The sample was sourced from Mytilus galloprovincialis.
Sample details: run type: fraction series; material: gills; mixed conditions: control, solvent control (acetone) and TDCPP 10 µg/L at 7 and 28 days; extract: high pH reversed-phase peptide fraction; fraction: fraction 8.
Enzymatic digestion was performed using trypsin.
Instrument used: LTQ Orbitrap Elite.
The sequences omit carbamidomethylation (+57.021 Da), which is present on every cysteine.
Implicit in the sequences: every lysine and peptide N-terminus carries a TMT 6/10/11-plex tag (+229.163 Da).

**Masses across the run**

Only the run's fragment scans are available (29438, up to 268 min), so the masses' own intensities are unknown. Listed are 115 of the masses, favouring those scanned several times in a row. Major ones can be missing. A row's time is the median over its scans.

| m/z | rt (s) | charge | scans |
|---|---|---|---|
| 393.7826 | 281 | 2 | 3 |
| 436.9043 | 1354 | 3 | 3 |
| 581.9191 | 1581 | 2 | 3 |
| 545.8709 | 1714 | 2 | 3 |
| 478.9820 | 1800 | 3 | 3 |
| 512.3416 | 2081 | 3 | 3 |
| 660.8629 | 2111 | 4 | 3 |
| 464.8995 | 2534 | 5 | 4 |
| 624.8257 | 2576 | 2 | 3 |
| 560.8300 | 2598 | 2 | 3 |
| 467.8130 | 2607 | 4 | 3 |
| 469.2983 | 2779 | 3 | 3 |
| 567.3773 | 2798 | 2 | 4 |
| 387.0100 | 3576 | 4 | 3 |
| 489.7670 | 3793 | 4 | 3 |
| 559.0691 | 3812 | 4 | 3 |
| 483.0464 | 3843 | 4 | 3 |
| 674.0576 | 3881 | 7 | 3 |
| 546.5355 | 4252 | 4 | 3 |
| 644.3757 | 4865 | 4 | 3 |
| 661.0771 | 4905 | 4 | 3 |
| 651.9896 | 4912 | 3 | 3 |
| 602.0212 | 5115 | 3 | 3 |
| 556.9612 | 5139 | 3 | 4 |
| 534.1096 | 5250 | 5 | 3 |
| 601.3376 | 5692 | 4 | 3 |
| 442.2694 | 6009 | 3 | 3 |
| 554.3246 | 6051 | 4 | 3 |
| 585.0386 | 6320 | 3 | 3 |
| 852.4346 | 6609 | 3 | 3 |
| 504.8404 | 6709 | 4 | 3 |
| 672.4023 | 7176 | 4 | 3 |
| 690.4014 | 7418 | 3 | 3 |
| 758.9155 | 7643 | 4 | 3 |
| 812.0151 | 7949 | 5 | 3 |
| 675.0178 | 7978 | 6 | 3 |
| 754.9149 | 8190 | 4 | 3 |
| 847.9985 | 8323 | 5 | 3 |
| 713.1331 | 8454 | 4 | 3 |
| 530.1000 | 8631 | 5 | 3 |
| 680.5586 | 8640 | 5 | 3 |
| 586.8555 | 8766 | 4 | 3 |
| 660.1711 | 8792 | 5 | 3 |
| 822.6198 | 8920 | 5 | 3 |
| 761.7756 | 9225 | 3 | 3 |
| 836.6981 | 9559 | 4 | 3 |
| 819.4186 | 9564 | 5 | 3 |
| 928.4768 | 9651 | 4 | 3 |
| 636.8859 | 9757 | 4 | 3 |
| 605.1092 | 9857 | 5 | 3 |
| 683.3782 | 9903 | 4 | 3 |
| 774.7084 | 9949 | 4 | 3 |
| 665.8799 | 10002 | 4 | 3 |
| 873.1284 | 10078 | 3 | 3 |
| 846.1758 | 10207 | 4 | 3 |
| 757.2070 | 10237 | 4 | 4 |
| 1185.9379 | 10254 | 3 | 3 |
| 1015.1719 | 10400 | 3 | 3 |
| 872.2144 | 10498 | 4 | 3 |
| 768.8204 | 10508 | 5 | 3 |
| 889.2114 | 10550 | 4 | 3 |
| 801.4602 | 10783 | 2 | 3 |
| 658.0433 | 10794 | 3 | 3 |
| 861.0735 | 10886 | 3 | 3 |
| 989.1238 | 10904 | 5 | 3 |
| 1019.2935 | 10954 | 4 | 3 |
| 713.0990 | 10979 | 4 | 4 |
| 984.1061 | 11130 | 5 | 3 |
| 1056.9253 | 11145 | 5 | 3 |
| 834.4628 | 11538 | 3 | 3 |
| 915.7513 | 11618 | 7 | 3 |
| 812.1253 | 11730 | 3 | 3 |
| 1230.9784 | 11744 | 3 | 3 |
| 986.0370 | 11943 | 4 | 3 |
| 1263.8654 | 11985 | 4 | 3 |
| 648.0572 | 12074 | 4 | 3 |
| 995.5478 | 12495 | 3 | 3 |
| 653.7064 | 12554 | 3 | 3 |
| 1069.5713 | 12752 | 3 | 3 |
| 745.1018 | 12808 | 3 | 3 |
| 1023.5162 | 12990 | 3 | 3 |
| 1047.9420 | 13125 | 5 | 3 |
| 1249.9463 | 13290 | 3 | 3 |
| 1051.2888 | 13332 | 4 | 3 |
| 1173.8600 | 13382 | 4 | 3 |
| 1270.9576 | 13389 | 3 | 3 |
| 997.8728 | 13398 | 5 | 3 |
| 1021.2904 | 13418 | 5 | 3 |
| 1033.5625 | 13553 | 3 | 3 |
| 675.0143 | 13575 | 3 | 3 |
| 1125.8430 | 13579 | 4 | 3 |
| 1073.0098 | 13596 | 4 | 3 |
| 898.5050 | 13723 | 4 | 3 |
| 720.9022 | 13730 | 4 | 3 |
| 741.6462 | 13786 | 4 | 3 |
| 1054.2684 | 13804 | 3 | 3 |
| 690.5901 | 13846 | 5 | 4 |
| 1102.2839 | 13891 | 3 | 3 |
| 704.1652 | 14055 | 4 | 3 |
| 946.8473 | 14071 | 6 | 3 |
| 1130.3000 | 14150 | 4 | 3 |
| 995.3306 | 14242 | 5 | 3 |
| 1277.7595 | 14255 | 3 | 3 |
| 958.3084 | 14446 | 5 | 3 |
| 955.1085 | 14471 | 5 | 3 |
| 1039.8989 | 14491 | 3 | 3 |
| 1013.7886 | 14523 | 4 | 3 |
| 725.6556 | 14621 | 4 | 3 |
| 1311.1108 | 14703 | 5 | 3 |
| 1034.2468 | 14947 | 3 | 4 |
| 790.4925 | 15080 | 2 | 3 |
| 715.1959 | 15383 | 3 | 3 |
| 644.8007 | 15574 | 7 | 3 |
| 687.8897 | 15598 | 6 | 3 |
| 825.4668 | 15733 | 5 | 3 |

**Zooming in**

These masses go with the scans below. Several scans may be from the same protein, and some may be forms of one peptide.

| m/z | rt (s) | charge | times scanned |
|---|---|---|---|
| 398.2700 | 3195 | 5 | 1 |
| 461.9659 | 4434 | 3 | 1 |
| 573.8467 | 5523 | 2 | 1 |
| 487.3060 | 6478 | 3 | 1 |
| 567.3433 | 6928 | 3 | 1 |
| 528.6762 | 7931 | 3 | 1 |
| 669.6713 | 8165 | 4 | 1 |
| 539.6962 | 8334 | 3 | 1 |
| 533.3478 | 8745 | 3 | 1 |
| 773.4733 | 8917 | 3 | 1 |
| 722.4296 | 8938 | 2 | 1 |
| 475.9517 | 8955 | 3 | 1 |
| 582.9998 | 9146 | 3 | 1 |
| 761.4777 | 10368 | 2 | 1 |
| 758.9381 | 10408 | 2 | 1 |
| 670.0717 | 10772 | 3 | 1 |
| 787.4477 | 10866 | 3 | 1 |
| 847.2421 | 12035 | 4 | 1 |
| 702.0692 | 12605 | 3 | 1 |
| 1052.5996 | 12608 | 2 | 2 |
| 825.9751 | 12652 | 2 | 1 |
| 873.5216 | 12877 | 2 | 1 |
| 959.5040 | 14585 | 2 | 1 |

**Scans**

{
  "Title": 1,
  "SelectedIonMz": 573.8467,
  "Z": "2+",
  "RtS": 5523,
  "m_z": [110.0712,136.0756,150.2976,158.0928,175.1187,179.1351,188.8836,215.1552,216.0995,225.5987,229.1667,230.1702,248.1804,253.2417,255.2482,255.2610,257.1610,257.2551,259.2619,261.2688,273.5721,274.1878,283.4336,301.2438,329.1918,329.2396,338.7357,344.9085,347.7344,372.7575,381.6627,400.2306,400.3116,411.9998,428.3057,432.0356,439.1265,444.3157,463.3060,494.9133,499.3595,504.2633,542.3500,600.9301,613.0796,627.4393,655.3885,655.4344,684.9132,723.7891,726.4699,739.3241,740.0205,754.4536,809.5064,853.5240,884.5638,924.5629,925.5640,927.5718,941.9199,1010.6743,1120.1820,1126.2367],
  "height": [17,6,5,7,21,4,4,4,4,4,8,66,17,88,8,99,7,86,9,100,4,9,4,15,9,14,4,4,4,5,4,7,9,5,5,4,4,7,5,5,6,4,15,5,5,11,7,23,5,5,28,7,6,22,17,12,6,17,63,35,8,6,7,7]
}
Best match: VVGGLAM(+15.99)VR
Posterior probability: 0.90
Assignments:
| m/z | ion |
|---|---|
| 158.0928 | y1-NH3 |
| 175.1187 | y1 |
| 230.1702 | tag ion |
| 257.1610 | y2-NH3 |
| 274.1878 | y2 |
| 301.2438 | a1 |
| 329.2396 | b1 |
| 400.3116 | a2 |
| 428.3057 | b2 |
| 542.3500 | b4 |
| 627.4393 | a5 |
| 655.3885 | y7-CH4SO |
| 655.4344 | b5 |
| 726.4699 | b6 |
| 754.4536 | y8-CH4SO |
| 809.5064 | b7-CH4SO |

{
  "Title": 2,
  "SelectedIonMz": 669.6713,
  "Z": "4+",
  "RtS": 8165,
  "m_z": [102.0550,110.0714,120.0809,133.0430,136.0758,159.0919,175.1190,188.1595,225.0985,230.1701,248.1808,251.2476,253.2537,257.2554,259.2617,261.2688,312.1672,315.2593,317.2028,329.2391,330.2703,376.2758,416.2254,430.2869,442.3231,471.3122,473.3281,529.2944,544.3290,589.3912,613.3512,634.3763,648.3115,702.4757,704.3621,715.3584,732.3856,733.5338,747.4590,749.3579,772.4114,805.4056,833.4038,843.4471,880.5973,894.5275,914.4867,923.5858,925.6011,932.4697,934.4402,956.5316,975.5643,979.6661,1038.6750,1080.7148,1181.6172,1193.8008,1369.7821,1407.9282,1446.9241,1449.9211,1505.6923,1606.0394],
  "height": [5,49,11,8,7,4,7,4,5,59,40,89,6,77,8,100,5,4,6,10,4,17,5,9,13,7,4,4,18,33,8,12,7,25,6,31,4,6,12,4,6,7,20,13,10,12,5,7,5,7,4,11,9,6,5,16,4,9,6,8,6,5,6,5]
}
Best match: GNQADKPVTLITVFKK
Posterior probability: 0.90
Assignments:
| m/z | ion |
|---|---|
| 120.0809 | Imm-F |
| 230.1701 | tag ion |
| 376.2758 | y1 |
| 529.2944 | b3 |
| 715.3584 | b5 |
| 733.5338 | y2 |
| 880.5973 | y3 |
| 979.6661 | y4 |
| 1038.6750 | y12^2 |
| 1080.7148 | y5 |
| 1193.8008 | y6 |
| 1369.7821 | b9 |
| 1407.9282 | y8 |

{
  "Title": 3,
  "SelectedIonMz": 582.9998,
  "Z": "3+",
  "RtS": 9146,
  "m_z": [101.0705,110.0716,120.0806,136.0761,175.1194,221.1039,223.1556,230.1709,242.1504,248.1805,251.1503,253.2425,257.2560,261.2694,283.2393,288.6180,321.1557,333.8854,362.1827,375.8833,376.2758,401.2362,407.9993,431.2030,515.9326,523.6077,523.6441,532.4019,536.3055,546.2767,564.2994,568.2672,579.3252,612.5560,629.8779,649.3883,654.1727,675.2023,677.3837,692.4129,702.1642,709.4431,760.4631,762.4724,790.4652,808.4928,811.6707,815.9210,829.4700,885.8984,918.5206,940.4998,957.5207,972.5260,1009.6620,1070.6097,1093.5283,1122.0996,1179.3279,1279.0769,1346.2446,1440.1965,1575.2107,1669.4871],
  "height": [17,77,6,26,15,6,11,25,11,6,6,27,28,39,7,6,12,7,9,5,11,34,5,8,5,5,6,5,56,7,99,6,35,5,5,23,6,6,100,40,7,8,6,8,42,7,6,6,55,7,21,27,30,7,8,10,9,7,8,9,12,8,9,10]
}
Best match: GNYLLQHLLQYR
Posterior probability: 0.99
Assignments:
| m/z | ion |
|---|---|
| 101.0705 | Imm-Q |
| 110.0716 | Imm-H |
| 136.0761 | Imm-Y |
| 175.1194 | y1 |
| 223.1556 | internal-HL-CO |
| 230.1709 | tag ion |
| 242.1504 | internal-LQ |
| 251.1503 | internal-HL |
| 321.1557 | y2-NH3 |
| 401.2362 | b2 |
| 536.3055 | a3 |
| 564.2994 | b3 |
| 579.3252 | y4 |
| 649.3883 | a4 |
| 677.3837 | b4 |
| 692.4129 | y5 |
| 762.4724 | a5 |
| 790.4652 | b5 |
| 829.4700 | y6 |
| 918.5206 | b6 |
| 940.4998 | y7-NH3 |
| 957.5207 | y7 |
| 1070.6097 | y8 |

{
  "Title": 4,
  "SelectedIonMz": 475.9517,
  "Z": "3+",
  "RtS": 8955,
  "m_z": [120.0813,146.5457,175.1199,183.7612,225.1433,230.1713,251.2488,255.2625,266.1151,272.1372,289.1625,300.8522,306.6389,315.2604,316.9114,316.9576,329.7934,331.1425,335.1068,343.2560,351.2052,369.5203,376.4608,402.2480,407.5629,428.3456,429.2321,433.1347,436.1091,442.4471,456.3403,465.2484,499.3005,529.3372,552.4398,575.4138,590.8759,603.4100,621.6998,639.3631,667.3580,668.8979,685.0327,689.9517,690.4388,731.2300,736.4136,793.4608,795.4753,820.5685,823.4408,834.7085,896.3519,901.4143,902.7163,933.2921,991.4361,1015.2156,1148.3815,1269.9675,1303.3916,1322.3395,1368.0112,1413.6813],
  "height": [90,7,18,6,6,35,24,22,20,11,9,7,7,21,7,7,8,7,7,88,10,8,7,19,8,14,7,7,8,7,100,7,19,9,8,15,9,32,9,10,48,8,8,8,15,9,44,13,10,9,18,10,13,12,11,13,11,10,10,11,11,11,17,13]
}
Best match: LIFSPT(-18.01)GPLNR
Posterior probability: 0.85
Other contenders: anything else - 0.15
Assignments:
| m/z | ion |
|---|---|
| 120.0813 | Imm-F |
| 175.1199 | y1 |
| 230.1713 | tag ion |
| 272.1372 | y2-NH3 |
| 289.1625 | y2 |
| 315.2604 | a1 |
| 343.2560 | b1 |
| 351.2052 | internal-T(-18.01)GPL |
| 402.2480 | y3 |
| 428.3456 | a2 |
| 456.3403 | b2 |
| 499.3005 | y4 |
| 575.4138 | a3 |
| 603.4100 | b3 |
| 639.3631 | y6 |
| 690.4388 | b4 |
| 736.4136 | y7 |
| 823.4408 | y8 |

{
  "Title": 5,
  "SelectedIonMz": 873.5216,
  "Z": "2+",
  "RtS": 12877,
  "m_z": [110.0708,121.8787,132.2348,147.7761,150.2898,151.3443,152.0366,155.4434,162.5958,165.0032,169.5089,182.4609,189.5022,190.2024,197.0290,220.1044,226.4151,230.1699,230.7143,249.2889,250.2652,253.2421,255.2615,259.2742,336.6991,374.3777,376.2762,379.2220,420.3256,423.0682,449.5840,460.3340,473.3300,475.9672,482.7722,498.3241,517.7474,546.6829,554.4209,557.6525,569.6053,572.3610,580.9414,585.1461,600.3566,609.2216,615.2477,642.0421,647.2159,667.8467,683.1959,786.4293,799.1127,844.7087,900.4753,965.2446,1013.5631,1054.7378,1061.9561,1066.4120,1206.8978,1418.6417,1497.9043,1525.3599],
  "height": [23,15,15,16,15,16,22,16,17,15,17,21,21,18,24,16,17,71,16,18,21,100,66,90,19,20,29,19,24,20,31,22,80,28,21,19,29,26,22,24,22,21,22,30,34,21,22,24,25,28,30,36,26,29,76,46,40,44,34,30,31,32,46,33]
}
Best match: AEGLWNLFLPK
Posterior probability: 0.70
Other contenders: anything else - 0.30
Assignments:
| m/z | ion |
|---|---|
| 230.1699 | tag ion |
| 376.2762 | y1 |
| 473.3300 | y2 |
| 572.3610 | a4 |
| 600.3566 | b4 |
| 786.4293 | b5 |
| 900.4753 | b6 |
| 1013.5631 | b7 |

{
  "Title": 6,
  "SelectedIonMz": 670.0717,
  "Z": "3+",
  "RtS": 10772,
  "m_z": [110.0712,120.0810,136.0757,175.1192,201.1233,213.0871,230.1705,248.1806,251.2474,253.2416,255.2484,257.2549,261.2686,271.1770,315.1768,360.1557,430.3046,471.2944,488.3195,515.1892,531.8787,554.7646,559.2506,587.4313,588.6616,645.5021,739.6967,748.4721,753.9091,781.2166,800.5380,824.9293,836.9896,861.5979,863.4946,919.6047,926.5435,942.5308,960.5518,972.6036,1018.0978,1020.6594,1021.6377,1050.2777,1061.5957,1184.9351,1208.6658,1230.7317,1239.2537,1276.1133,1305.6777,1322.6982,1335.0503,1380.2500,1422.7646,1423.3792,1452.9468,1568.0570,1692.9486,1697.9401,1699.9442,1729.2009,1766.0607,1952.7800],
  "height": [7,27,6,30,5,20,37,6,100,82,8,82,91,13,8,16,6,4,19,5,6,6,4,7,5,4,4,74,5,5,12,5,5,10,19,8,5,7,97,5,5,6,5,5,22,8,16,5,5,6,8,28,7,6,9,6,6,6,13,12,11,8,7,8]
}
Best match: KVNFTPDFISLLR
Posterior probability: 0.99
Assignments:
| m/z | ion |
|---|---|
| 120.0810 | Imm-F |
| 175.1192 | y1 |
| 230.1705 | tag ion |
| 271.1770 | y2-NH3 |
| 360.1557 | internal-PDF |
| 471.2944 | y4-NH3 |
| 488.3195 | y4 |
| 587.4313 | b1 |
| 748.4721 | y6 |
| 800.5380 | b3 |
| 863.4946 | y7 |
| 942.5308 | y8-H2O |
| 960.5518 | y8 |
| 1061.5957 | y9 |
| 1208.6658 | y10 |
| 1305.6777 | y11-NH3 |
| 1322.6982 | y11 |

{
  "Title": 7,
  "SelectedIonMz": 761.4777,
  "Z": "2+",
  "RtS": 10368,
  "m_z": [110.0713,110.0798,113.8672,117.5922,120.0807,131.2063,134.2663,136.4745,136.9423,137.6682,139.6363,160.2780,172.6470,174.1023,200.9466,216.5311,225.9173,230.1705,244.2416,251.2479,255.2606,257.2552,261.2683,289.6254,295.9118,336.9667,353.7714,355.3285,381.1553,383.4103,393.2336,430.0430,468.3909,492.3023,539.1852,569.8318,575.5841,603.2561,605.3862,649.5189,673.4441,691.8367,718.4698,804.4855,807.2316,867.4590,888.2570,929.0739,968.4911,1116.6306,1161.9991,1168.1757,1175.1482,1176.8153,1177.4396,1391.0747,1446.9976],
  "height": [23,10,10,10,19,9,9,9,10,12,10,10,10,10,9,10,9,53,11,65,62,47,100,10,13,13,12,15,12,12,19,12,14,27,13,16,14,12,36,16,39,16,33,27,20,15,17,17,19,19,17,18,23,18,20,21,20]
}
Best match: YVLIMPLSK
Posterior probability: 0.99
Assignments:
| m/z | ion |
|---|---|
| 230.1705 | tag ion |
| 393.2336 | b1 |
| 492.3023 | b2 |
| 605.3862 | b3 |
| 673.4441 | y4 |
| 718.4698 | b4 |
| 804.4855 | y5 |

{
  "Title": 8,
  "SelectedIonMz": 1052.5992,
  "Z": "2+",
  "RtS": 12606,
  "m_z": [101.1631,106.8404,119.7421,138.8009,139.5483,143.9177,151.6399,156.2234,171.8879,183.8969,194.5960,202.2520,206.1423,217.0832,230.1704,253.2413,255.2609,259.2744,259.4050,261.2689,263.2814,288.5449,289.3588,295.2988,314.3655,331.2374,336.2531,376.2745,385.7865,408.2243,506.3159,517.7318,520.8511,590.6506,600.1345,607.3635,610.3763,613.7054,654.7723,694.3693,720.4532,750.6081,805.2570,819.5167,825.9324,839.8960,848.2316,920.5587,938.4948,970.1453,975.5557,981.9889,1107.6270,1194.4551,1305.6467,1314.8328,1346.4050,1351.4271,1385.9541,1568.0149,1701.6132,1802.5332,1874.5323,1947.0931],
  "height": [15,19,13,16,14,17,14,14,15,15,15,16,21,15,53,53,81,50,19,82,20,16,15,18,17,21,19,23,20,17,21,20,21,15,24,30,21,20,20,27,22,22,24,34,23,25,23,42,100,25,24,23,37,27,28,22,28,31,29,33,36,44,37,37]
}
Best match: LYTLVTFVPCASFK
Posterior probability: 0.99
Assignments:
| m/z | ion |
|---|---|
| 230.1704 | tag ion |
| 376.2745 | y1 |
| 506.3159 | b2 |
| 607.3635 | b3 |
| 610.3763 | y3 |
| 720.4532 | b4 |
| 819.5167 | b5 |
| 920.5587 | b6 |
| 938.4948 | y6 |

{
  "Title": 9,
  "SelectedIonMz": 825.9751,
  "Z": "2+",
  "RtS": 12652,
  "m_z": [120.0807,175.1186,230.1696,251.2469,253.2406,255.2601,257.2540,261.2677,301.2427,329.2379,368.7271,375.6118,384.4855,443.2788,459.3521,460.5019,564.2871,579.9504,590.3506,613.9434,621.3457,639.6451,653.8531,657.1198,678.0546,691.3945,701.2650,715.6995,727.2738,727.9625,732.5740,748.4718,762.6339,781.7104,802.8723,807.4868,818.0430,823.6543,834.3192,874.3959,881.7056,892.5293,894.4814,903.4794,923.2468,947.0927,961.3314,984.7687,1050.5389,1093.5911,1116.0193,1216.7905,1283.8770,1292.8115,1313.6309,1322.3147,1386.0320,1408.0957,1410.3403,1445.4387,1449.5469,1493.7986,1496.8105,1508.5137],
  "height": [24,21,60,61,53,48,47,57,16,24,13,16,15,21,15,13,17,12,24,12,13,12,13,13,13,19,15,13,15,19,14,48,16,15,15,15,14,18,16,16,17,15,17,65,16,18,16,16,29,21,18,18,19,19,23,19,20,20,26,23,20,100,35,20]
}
Compared with scan 6, the neutral mass is about 357.26 Da lighter. The peaks in common include that scan's y1 and y6. Moved by the same mass: scan 6's b3 to 443.2788 (b2 here).
Best match: VNFTPDFISLLR
Posterior probability: 0.99
Assignments:
| m/z | ion |
|---|---|
| 120.0807 | Imm-F |
| 175.1186 | y1 |
| 230.1696 | tag ion |
| 301.2427 | a1 |
| 329.2379 | b1 |
| 443.2788 | b2 |
| 590.3506 | b3 |
| 691.3945 | b4 |
| 748.4718 | y6 |
| 903.4794 | b6 |
| 1050.5389 | b7 |

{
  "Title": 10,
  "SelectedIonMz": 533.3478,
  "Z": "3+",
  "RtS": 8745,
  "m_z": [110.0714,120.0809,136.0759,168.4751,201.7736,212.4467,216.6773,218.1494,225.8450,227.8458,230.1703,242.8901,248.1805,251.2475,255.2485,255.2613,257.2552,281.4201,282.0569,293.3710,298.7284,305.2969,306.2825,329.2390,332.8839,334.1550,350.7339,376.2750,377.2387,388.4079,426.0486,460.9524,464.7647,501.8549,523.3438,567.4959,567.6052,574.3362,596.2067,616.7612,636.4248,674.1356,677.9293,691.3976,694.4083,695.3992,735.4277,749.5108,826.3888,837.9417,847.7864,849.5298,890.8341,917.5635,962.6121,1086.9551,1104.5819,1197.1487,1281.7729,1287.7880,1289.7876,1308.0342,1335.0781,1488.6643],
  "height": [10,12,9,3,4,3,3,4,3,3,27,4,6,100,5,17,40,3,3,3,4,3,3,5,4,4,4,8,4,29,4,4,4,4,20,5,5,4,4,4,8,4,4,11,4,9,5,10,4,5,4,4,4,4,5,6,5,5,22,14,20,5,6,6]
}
Best match: FKDLIFK
Posterior probability: 0.90
Assignments:
| m/z | ion |
|---|---|
| 120.0809 | Imm-F |
| 230.1703 | tag ion |
| 376.2750 | y1 |
| 377.2387 | b1 |
| 523.3438 | y2 |
| 636.4248 | y3 |
| 749.5108 | y4 |
| 849.5298 | b3 |
| 962.6121 | b4 |

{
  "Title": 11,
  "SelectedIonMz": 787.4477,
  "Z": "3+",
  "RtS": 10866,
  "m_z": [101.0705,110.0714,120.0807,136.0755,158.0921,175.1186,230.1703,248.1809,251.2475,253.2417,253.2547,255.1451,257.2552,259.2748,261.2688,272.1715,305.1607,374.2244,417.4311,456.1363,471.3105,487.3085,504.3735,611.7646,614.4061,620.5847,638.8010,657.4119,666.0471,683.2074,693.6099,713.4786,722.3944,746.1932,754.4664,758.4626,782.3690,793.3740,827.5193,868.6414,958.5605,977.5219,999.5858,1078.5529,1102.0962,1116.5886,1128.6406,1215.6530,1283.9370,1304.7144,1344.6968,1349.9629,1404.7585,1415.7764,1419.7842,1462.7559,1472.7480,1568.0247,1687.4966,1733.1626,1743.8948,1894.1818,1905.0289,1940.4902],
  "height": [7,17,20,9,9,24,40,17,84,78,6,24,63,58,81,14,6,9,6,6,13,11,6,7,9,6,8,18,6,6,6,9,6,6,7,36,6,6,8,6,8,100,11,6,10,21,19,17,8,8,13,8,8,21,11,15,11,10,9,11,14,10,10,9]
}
Best match: GSLLGTLQEVRPTGFFGVPR
Posterior probability: 0.99
Assignments:
| m/z | ion |
|---|---|
| 101.0705 | Imm-Q |
| 120.0807 | Imm-F |
| 158.0921 | y1-NH3 |
| 175.1186 | y1 |
| 230.1703 | tag ion |
| 255.1451 | y2-NH3 |
| 272.1715 | y2 |
| 374.2244 | b2 |
| 487.3085 | b3 |
| 657.4119 | b5 |
| 722.3944 | y6 |
| 758.4626 | b6 |
| 977.5219 | y9 |
| 999.5858 | b8 |
| 1116.5886 | y10-NH3 |
| 1128.6406 | b9 |
| 1215.6530 | y11-NH3 |
| 1344.6968 | y12-NH3 |
| 1472.7480 | y13-NH3 |
| 1743.8948 | y16-NH3 |

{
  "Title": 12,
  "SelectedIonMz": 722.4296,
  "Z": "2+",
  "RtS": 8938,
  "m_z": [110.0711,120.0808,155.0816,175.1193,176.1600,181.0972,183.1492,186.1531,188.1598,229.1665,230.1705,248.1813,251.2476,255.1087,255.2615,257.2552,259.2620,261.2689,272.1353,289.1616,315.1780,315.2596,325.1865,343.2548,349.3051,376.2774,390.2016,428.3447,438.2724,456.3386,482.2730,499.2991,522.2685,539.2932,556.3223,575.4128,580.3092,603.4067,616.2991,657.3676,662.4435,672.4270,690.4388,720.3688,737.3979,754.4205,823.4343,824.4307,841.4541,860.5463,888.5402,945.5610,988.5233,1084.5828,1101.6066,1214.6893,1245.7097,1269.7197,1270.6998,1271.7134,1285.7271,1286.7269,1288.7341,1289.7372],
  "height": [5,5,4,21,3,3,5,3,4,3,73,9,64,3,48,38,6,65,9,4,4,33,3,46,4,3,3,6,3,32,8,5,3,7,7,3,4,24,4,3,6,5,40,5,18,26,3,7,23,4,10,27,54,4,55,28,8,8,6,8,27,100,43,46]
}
Against scan 4, this peptide measures about 18.01 Da heavier. The peaks in common include scan 4's b1, b2, b3, b4, y1, y2 and y4. Shifted by that mass: scan 4's y6 to 657.3676, y7 to 754.4205, y8 to 841.4541.
Best match: LIFSPTGPLNR
Posterior probability: 0.99
Assignments:
| m/z | ion |
|---|---|
| 120.0808 | Imm-F |
| 155.0816 | internal-GP |
| 175.1193 | y1 |
| 230.1705 | tag ion |
| 272.1353 | y2-NH3 |
| 289.1616 | y2 |
| 315.2596 | a1 |
| 325.1865 | internal-PLN |
| 343.2548 | b1 |
| 428.3447 | a2 |
| 456.3386 | b2 |
| 482.2730 | y4-NH3 |
| 499.2991 | y4 |
| 539.2932 | y5-NH3 |
| 556.3223 | y5 |
| 575.4128 | a3 |
| 580.3092 | internal-PTGPLN |
| 603.4067 | b3 |
| 657.3676 | y6 |
| 662.4435 | a4 |
| 672.4270 | b4-H2O |
| 690.4388 | b4 |
| 737.3979 | y7-NH3 |
| 754.4205 | y7 |
| 824.4307 | y8-NH3 |
| 841.4541 | y8 |
| 860.5463 | a6 |
| 888.5402 | b6 |
| 945.5610 | b7 |
| 988.5233 | y9 |
| 1084.5828 | y10-NH3 |
| 1101.6066 | y10 |

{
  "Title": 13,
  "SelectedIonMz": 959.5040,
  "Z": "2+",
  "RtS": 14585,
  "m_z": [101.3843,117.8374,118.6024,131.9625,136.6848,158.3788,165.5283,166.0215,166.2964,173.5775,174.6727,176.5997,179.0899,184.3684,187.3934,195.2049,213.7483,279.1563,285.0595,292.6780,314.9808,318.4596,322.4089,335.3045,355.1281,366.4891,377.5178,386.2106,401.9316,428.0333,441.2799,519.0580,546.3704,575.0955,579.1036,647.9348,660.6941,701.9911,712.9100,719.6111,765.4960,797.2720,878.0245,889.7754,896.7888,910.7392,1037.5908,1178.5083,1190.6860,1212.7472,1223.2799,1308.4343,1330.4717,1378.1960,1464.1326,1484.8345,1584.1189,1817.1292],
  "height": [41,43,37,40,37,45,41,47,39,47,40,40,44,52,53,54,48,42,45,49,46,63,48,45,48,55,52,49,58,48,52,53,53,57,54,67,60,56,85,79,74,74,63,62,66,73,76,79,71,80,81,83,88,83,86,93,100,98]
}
Best match: no reliable match

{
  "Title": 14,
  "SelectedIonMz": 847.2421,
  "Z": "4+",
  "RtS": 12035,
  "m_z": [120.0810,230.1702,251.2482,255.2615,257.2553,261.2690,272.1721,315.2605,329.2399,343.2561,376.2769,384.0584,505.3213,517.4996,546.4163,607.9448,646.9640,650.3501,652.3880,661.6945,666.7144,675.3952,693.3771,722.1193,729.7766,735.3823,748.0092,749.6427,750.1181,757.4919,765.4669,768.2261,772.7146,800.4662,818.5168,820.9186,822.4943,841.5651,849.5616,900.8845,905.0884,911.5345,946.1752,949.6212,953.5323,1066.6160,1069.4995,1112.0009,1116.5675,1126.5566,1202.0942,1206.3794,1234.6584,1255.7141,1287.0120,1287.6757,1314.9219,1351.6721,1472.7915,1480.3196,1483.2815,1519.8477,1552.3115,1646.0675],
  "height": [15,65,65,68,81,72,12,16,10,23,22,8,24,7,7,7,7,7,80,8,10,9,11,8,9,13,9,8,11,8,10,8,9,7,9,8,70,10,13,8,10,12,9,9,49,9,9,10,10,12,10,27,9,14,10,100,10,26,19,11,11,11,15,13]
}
Best match: VYKVPADEKEALTTSLMGLFEK
Posterior probability: 0.90
Assignments:
| m/z | ion |
|---|---|
| 120.0810 | Imm-F |
| 230.1702 | tag ion |
| 329.2399 | b1 |
| 376.2769 | y1 |
| 505.3213 | y2 |
| 652.3880 | y3 |
| 765.4669 | y4 |
| 822.4943 | y5 |
| 849.5616 | b3 |
| 953.5323 | y6 |
| 1066.6160 | y7 |

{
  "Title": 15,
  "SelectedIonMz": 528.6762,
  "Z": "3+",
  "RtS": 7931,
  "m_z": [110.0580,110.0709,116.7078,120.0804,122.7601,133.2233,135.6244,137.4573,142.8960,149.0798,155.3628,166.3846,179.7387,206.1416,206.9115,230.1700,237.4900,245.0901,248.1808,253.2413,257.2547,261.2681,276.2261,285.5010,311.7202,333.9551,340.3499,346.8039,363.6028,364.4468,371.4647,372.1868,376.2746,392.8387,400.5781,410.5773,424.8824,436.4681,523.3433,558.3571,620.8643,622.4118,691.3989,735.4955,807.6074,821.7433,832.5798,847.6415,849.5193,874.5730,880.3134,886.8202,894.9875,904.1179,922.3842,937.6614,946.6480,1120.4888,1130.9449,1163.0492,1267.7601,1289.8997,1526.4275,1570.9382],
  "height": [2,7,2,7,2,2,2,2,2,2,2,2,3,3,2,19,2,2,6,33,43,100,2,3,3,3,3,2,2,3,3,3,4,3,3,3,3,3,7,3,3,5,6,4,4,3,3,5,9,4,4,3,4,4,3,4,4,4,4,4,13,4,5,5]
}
Best match: FKDIVFK
Posterior probability: 0.65
Other contenders: anything else - 0.35
Assignments:
| m/z | ion |
|---|---|
| 120.0804 | Imm-F |
| 230.1700 | tag ion |
| 376.2746 | y1 |
| 523.3433 | y2 |
| 622.4118 | y3 |
| 735.4955 | y4 |
| 849.5193 | b3 |

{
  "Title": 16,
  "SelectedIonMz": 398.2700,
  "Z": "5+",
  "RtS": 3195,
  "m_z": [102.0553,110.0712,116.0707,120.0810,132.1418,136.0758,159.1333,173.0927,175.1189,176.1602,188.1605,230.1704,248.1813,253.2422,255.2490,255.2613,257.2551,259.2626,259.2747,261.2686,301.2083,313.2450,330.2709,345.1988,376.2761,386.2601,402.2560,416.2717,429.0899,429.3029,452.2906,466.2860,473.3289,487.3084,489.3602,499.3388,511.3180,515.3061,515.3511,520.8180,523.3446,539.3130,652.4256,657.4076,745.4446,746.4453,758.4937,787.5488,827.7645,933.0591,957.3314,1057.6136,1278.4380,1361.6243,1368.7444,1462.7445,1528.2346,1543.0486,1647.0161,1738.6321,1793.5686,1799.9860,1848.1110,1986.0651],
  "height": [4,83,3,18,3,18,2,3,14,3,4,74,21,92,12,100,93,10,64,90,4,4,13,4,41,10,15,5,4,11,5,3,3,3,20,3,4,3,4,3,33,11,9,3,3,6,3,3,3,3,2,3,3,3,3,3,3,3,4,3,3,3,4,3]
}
Best match: no confident match

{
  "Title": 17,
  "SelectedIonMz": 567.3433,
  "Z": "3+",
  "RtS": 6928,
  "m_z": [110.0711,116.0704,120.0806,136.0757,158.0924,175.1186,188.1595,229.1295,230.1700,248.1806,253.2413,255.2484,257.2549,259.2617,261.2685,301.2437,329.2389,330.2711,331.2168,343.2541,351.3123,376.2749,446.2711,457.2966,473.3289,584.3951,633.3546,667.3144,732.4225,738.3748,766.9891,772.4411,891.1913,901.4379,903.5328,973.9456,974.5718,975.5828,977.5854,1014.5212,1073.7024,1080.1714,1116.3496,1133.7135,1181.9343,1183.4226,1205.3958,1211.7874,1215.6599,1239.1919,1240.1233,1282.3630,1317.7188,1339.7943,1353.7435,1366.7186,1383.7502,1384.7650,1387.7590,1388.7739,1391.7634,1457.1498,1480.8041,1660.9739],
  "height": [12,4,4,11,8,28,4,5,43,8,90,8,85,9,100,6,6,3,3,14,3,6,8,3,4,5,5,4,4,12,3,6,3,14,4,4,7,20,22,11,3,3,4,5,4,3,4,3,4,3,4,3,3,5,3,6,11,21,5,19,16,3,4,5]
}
Best match: VKLYYESLAR
Posterior probability: 0.90
Assignments:
| m/z | ion |
|---|---|
| 136.0757 | Imm-Y |
| 158.0924 | y1-NH3 |
| 175.1186 | y1 |
| 229.1295 | y2-NH3 |
| 230.1700 | tag ion |
| 301.2437 | a1 |
| 329.2389 | b1 |
| 446.2711 | y4 |
| 738.3748 | y6 |
| 901.4379 | y7 |
| 1014.5212 | y8 |

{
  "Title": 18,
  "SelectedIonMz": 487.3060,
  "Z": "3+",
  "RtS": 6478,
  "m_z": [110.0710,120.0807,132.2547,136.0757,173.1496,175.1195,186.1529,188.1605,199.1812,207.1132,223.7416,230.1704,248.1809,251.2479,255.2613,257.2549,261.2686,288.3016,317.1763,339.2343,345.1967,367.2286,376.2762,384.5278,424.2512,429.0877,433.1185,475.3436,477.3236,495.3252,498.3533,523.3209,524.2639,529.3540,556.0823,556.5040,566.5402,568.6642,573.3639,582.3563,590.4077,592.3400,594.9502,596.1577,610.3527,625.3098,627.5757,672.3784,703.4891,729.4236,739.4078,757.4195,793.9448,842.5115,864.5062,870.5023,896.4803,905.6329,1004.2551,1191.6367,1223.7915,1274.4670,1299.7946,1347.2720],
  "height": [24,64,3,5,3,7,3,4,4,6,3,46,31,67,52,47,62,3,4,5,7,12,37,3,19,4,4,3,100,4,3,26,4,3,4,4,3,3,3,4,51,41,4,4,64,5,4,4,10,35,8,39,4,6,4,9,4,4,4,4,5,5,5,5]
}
Best match: HGVSFLITK
Posterior probability: 0.99
Assignments:
| m/z | ion |
|---|---|
| 110.0710 | Imm-H |
| 120.0807 | Imm-F |
| 230.1704 | tag ion |
| 339.2343 | a1 |
| 367.2286 | b1 |
| 376.2762 | y1 |
| 424.2512 | b2 |
| 477.3236 | y2 |
| 495.3252 | a3 |
| 523.3209 | b3 |
| 582.3563 | a4 |
| 590.4077 | y3 |
| 592.3400 | b4-H2O |
| 610.3527 | b4 |
| 703.4891 | y4 |
| 729.4236 | a5 |
| 739.4078 | b5-H2O |
| 757.4195 | b5 |
| 842.5115 | a6 |
| 870.5023 | b6 |

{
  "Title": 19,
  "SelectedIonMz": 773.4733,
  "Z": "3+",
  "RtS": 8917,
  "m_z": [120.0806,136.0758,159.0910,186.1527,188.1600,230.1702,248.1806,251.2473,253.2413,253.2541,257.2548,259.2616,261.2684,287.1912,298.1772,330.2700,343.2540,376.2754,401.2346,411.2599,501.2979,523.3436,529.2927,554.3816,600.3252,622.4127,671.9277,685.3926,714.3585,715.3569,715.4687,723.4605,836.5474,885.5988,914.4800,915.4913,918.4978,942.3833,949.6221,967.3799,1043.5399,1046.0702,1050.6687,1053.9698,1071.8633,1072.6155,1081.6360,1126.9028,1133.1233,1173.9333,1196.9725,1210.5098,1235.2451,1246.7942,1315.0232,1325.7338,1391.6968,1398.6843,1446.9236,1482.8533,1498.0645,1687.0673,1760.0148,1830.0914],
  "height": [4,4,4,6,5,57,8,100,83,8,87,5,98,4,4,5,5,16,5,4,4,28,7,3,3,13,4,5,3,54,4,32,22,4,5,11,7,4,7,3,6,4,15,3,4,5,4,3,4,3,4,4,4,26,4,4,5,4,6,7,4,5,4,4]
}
Relative to scan 2, the neutral mass is about 357.26 Da lighter. Shared peaks include that scan's b3, b5 and y1. Shifted by that mass: that scan's y3 to 523.3436 (y2 here), y4 to 622.4127 (y3 here), y5 to 723.4605 (y4 here), y6 to 836.5474 (y5 here), y8 to 1050.6687 (y7 here).
Best match: GNQADKPVTLITVFK
Posterior probability: 0.99
Assignments:
| m/z | ion |
|---|---|
| 120.0806 | Imm-F |
| 230.1702 | tag ion |
| 287.1912 | b1 |
| 298.1772 | internal-PVT |
| 376.2754 | y1 |
| 401.2346 | b2 |
| 411.2599 | internal-PVTL |
| 501.2979 | a3 |
| 523.3436 | y2 |
| 529.2927 | b3 |
| 554.3816 | internal-KPV |
| 600.3252 | b4 |
| 622.4127 | y3 |
| 685.3926 | b9^2 |
| 715.3569 | b5 |
| 723.4605 | y4 |
| 836.5474 | y5 |
| 949.6221 | y6 |
| 1050.6687 | y7 |
| 1072.6155 | b6 |
| 1246.7942 | y9 |
| 1482.8533 | b10 |

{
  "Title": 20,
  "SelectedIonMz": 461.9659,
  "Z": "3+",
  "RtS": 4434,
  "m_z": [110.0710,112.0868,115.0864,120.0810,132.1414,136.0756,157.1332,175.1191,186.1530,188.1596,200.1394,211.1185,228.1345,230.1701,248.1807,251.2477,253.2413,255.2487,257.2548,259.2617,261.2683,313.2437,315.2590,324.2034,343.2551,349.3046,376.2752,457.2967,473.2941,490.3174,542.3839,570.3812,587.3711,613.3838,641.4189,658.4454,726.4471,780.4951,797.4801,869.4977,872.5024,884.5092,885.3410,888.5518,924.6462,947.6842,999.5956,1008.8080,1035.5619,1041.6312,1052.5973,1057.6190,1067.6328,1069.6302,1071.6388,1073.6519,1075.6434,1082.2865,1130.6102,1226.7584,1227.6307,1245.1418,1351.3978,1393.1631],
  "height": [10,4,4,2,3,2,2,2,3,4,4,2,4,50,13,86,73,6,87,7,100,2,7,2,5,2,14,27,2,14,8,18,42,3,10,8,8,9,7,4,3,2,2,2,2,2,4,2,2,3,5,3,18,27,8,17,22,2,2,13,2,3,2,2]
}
Best match: INLARPNK
Posterior probability: 0.99
Assignments:
| m/z | ion |
|---|---|
| 112.0868 | Imm-R-NH3 |
| 230.1701 | tag ion |
| 315.2590 | a1 |
| 343.2551 | b1 |
| 376.2752 | y1 |
| 457.2967 | b2 |
| 473.2941 | y2-NH3 |
| 490.3174 | y2 |
| 542.3839 | a3 |
| 570.3812 | b3 |
| 587.3711 | y3 |
| 641.4189 | b4 |
| 726.4471 | y4-NH3 |
| 780.4951 | b5-NH3 |
| 797.4801 | y5-NH3 |
| 1041.6312 | y7 |

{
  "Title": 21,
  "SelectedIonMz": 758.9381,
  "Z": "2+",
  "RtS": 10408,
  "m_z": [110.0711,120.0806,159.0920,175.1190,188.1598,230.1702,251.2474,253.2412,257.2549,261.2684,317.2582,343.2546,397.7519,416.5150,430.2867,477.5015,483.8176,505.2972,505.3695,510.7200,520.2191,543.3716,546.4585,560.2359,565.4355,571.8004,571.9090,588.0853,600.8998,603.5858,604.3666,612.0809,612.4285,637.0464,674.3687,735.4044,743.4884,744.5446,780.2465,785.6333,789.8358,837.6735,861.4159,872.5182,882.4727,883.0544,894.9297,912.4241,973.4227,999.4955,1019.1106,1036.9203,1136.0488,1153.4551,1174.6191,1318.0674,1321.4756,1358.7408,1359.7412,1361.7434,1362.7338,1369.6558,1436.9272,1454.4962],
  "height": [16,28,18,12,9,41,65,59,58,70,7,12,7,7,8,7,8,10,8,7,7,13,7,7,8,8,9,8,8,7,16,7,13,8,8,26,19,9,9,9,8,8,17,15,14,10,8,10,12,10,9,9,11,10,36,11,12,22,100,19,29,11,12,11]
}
Best match: LSLLSEWQGVR
Posterior probability: 0.90
Assignments:
| m/z | ion |
|---|---|
| 159.0920 | Imm-W |
| 175.1190 | y1 |
| 230.1702 | tag ion |
| 343.2546 | b1 |
| 430.2867 | b2 |
| 543.3716 | b3 |
| 743.4884 | b5 |
| 861.4159 | y7 |
| 1174.6191 | y10 |

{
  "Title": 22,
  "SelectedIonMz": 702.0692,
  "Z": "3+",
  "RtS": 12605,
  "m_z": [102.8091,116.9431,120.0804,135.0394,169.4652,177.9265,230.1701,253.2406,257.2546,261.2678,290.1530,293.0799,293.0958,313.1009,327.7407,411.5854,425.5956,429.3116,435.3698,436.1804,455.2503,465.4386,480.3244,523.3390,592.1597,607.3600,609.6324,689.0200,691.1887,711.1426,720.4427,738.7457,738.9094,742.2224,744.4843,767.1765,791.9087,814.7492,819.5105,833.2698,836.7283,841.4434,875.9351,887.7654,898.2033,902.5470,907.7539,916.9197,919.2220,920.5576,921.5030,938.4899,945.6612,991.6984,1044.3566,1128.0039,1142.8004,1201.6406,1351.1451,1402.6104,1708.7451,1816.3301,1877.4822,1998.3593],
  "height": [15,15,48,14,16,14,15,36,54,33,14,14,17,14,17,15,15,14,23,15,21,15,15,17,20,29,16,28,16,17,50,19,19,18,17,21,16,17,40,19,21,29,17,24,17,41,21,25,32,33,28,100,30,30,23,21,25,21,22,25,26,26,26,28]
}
Same neutral mass as scan 8, at another charge and at about the same time. The peaks in common include that scan's b3, b4, b5, b6 and y6.
Best match: LYTLVTFVPCASFK
Posterior probability: 0.99
Assignments:
| m/z | ion |
|---|---|
| 120.0804 | Imm-F |
| 230.1701 | tag ion |
| 523.3390 | y2 |
| 607.3600 | b3 |
| 720.4427 | b4 |
| 819.5105 | b5 |
| 841.4434 | y5 |
| 902.5470 | b6-H2O |
| 920.5576 | b6 |
| 938.4899 | y6 |

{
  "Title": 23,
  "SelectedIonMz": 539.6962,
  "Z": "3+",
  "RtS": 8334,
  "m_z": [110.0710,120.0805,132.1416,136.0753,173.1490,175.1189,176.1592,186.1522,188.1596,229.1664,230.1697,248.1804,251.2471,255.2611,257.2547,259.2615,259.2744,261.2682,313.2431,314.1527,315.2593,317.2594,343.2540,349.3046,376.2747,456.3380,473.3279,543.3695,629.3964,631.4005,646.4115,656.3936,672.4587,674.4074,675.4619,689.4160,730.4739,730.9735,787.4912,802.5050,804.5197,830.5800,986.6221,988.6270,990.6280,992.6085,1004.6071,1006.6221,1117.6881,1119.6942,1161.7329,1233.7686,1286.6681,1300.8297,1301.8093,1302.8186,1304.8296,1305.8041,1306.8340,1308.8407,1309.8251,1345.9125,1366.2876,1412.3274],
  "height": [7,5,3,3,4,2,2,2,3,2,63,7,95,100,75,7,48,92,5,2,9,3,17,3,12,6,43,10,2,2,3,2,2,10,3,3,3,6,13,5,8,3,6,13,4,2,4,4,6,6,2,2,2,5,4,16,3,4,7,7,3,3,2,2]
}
Best match: ILSMLKPK
Posterior probability: 0.99
Assignments:
| m/z | ion |
|---|---|
| 230.1697 | tag ion |
| 315.2593 | a1 |
| 343.2540 | b1 |
| 376.2747 | y1 |
| 456.3380 | b2 |
| 473.3279 | y2 |
| 543.3695 | b3 |
| 629.3964 | y7-NH3^2 |
| 646.4115 | a4 |
| 656.3936 | b4-H2O |
| 674.4074 | b4 |
| 787.4912 | b5 |
| 830.5800 | y3 |
| 1161.7329 | y6 |

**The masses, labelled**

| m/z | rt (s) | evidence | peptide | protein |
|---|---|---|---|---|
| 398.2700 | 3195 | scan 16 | unknown | - |
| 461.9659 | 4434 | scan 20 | INLARPNK | long-chain-fatty-acid--CoA ligase (A0A8B6BSQ7) |
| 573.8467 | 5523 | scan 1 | VVGGLAM(+15.99)VR | Leucyl aminopeptidase (A0A8B6EFR5) |
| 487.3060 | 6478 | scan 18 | HGVSFLITK | Clathrin heavy chain (A0A8B6GYC9) |
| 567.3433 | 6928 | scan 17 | VKLYYESLAR | Rab GDP dissociation inhibitor (A0A8B6BG90) |
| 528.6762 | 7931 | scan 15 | FKDIVFK (uncertain) | a variant or close relative of Uncharacterized protein (A0A8B6BHE2), if the peptide is right |
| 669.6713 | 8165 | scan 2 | GNQADKPVTLITVFKK | long-chain-fatty-acid--CoA ligase (A0A8B6BSQ7) |
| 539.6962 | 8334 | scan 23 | ILSMLKPK | Leucyl aminopeptidase (A0A8B6EFR5) |
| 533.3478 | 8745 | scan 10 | FKDLIFK | Uncharacterized protein (A0A8B6BHE2) |
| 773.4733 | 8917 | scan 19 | GNQADKPVTLITVFK | long-chain-fatty-acid--CoA ligase (A0A8B6BSQ7) |
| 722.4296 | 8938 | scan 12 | LIFSPTGPLNR | Leucyl aminopeptidase (A0A8B6EFR5) |
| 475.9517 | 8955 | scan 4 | LIFSPT(-18.01)GPLNR | Leucyl aminopeptidase (A0A8B6EFR5) |
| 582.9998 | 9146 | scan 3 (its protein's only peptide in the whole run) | GNYLLQHLLQYR | AB hydrolase-1 domain-containing protein (A0A8B6CGV0) (rests on one peptide) |
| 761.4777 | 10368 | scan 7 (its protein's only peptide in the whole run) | YVLIMPLSK | Guanylate kinase-like domain-containing protein (A0A8B6F3U8) (rests on one peptide) |
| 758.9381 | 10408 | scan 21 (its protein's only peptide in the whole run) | LSLLSEWQGVR | Uncharacterized protein (A0A8B6HCM0) (rests on one peptide) |
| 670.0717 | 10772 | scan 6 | KVNFTPDFISLLR | Clathrin heavy chain (A0A8B6GYC9) |
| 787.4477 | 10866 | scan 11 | GSLLGTLQEVRPTGFFGVPR | long-chain-fatty-acid--CoA ligase (A0A8B6BSQ7) |
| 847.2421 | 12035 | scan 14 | VYKVPADEKEALTTSLMGLFEK | Rab GDP dissociation inhibitor (A0A8B6BG90) |
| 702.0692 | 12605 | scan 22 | LYTLVTFVPCASFK | Large ribosomal subunit protein eL31 (A0A8B6G8H6) |
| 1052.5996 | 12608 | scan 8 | LYTLVTFVPCASFK | Large ribosomal subunit protein eL31 (A0A8B6G8H6) |
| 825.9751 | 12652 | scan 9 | VNFTPDFISLLR | Clathrin heavy chain (A0A8B6GYC9) |
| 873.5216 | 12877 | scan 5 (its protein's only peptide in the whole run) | AEGLWNLFLPK (uncertain) | Acyl-CoA dehydrogenase family member 10 (A0A8B6H501), if the peptide is right (rests on one peptide) |
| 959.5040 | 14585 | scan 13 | unknown | - |

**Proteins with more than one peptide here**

- Scans 1, 4, 12 and 23: 3 peptides of Leucyl aminopeptidase (MGAL_10B063438, A0A8B6EFR5). These scans cover residues 72-82, 302-309 and 313-321 of its 518 residues.
- Scans 2, 11, 19 and 20: 4 peptides of long-chain-fatty-acid--CoA ligase (MGAL_10B048638, A0A8B6BSQ7). These scans cover residues 248-263, 420-427 and 507-526 of its 874 residues.
- Scans 6, 9 and 18: 3 peptides of Clathrin heavy chain (MGAL_10B026917, A0A8B6GYC9). These scans cover residues 276-284 and 513-525 of its 1681 residues.
- Scans 14 and 17: 2 peptides of Rab GDP dissociation inhibitor (MGAL_10B006587, A0A8B6BG90). These scans cover residues 115-136 and 208-217 of its 440 residues.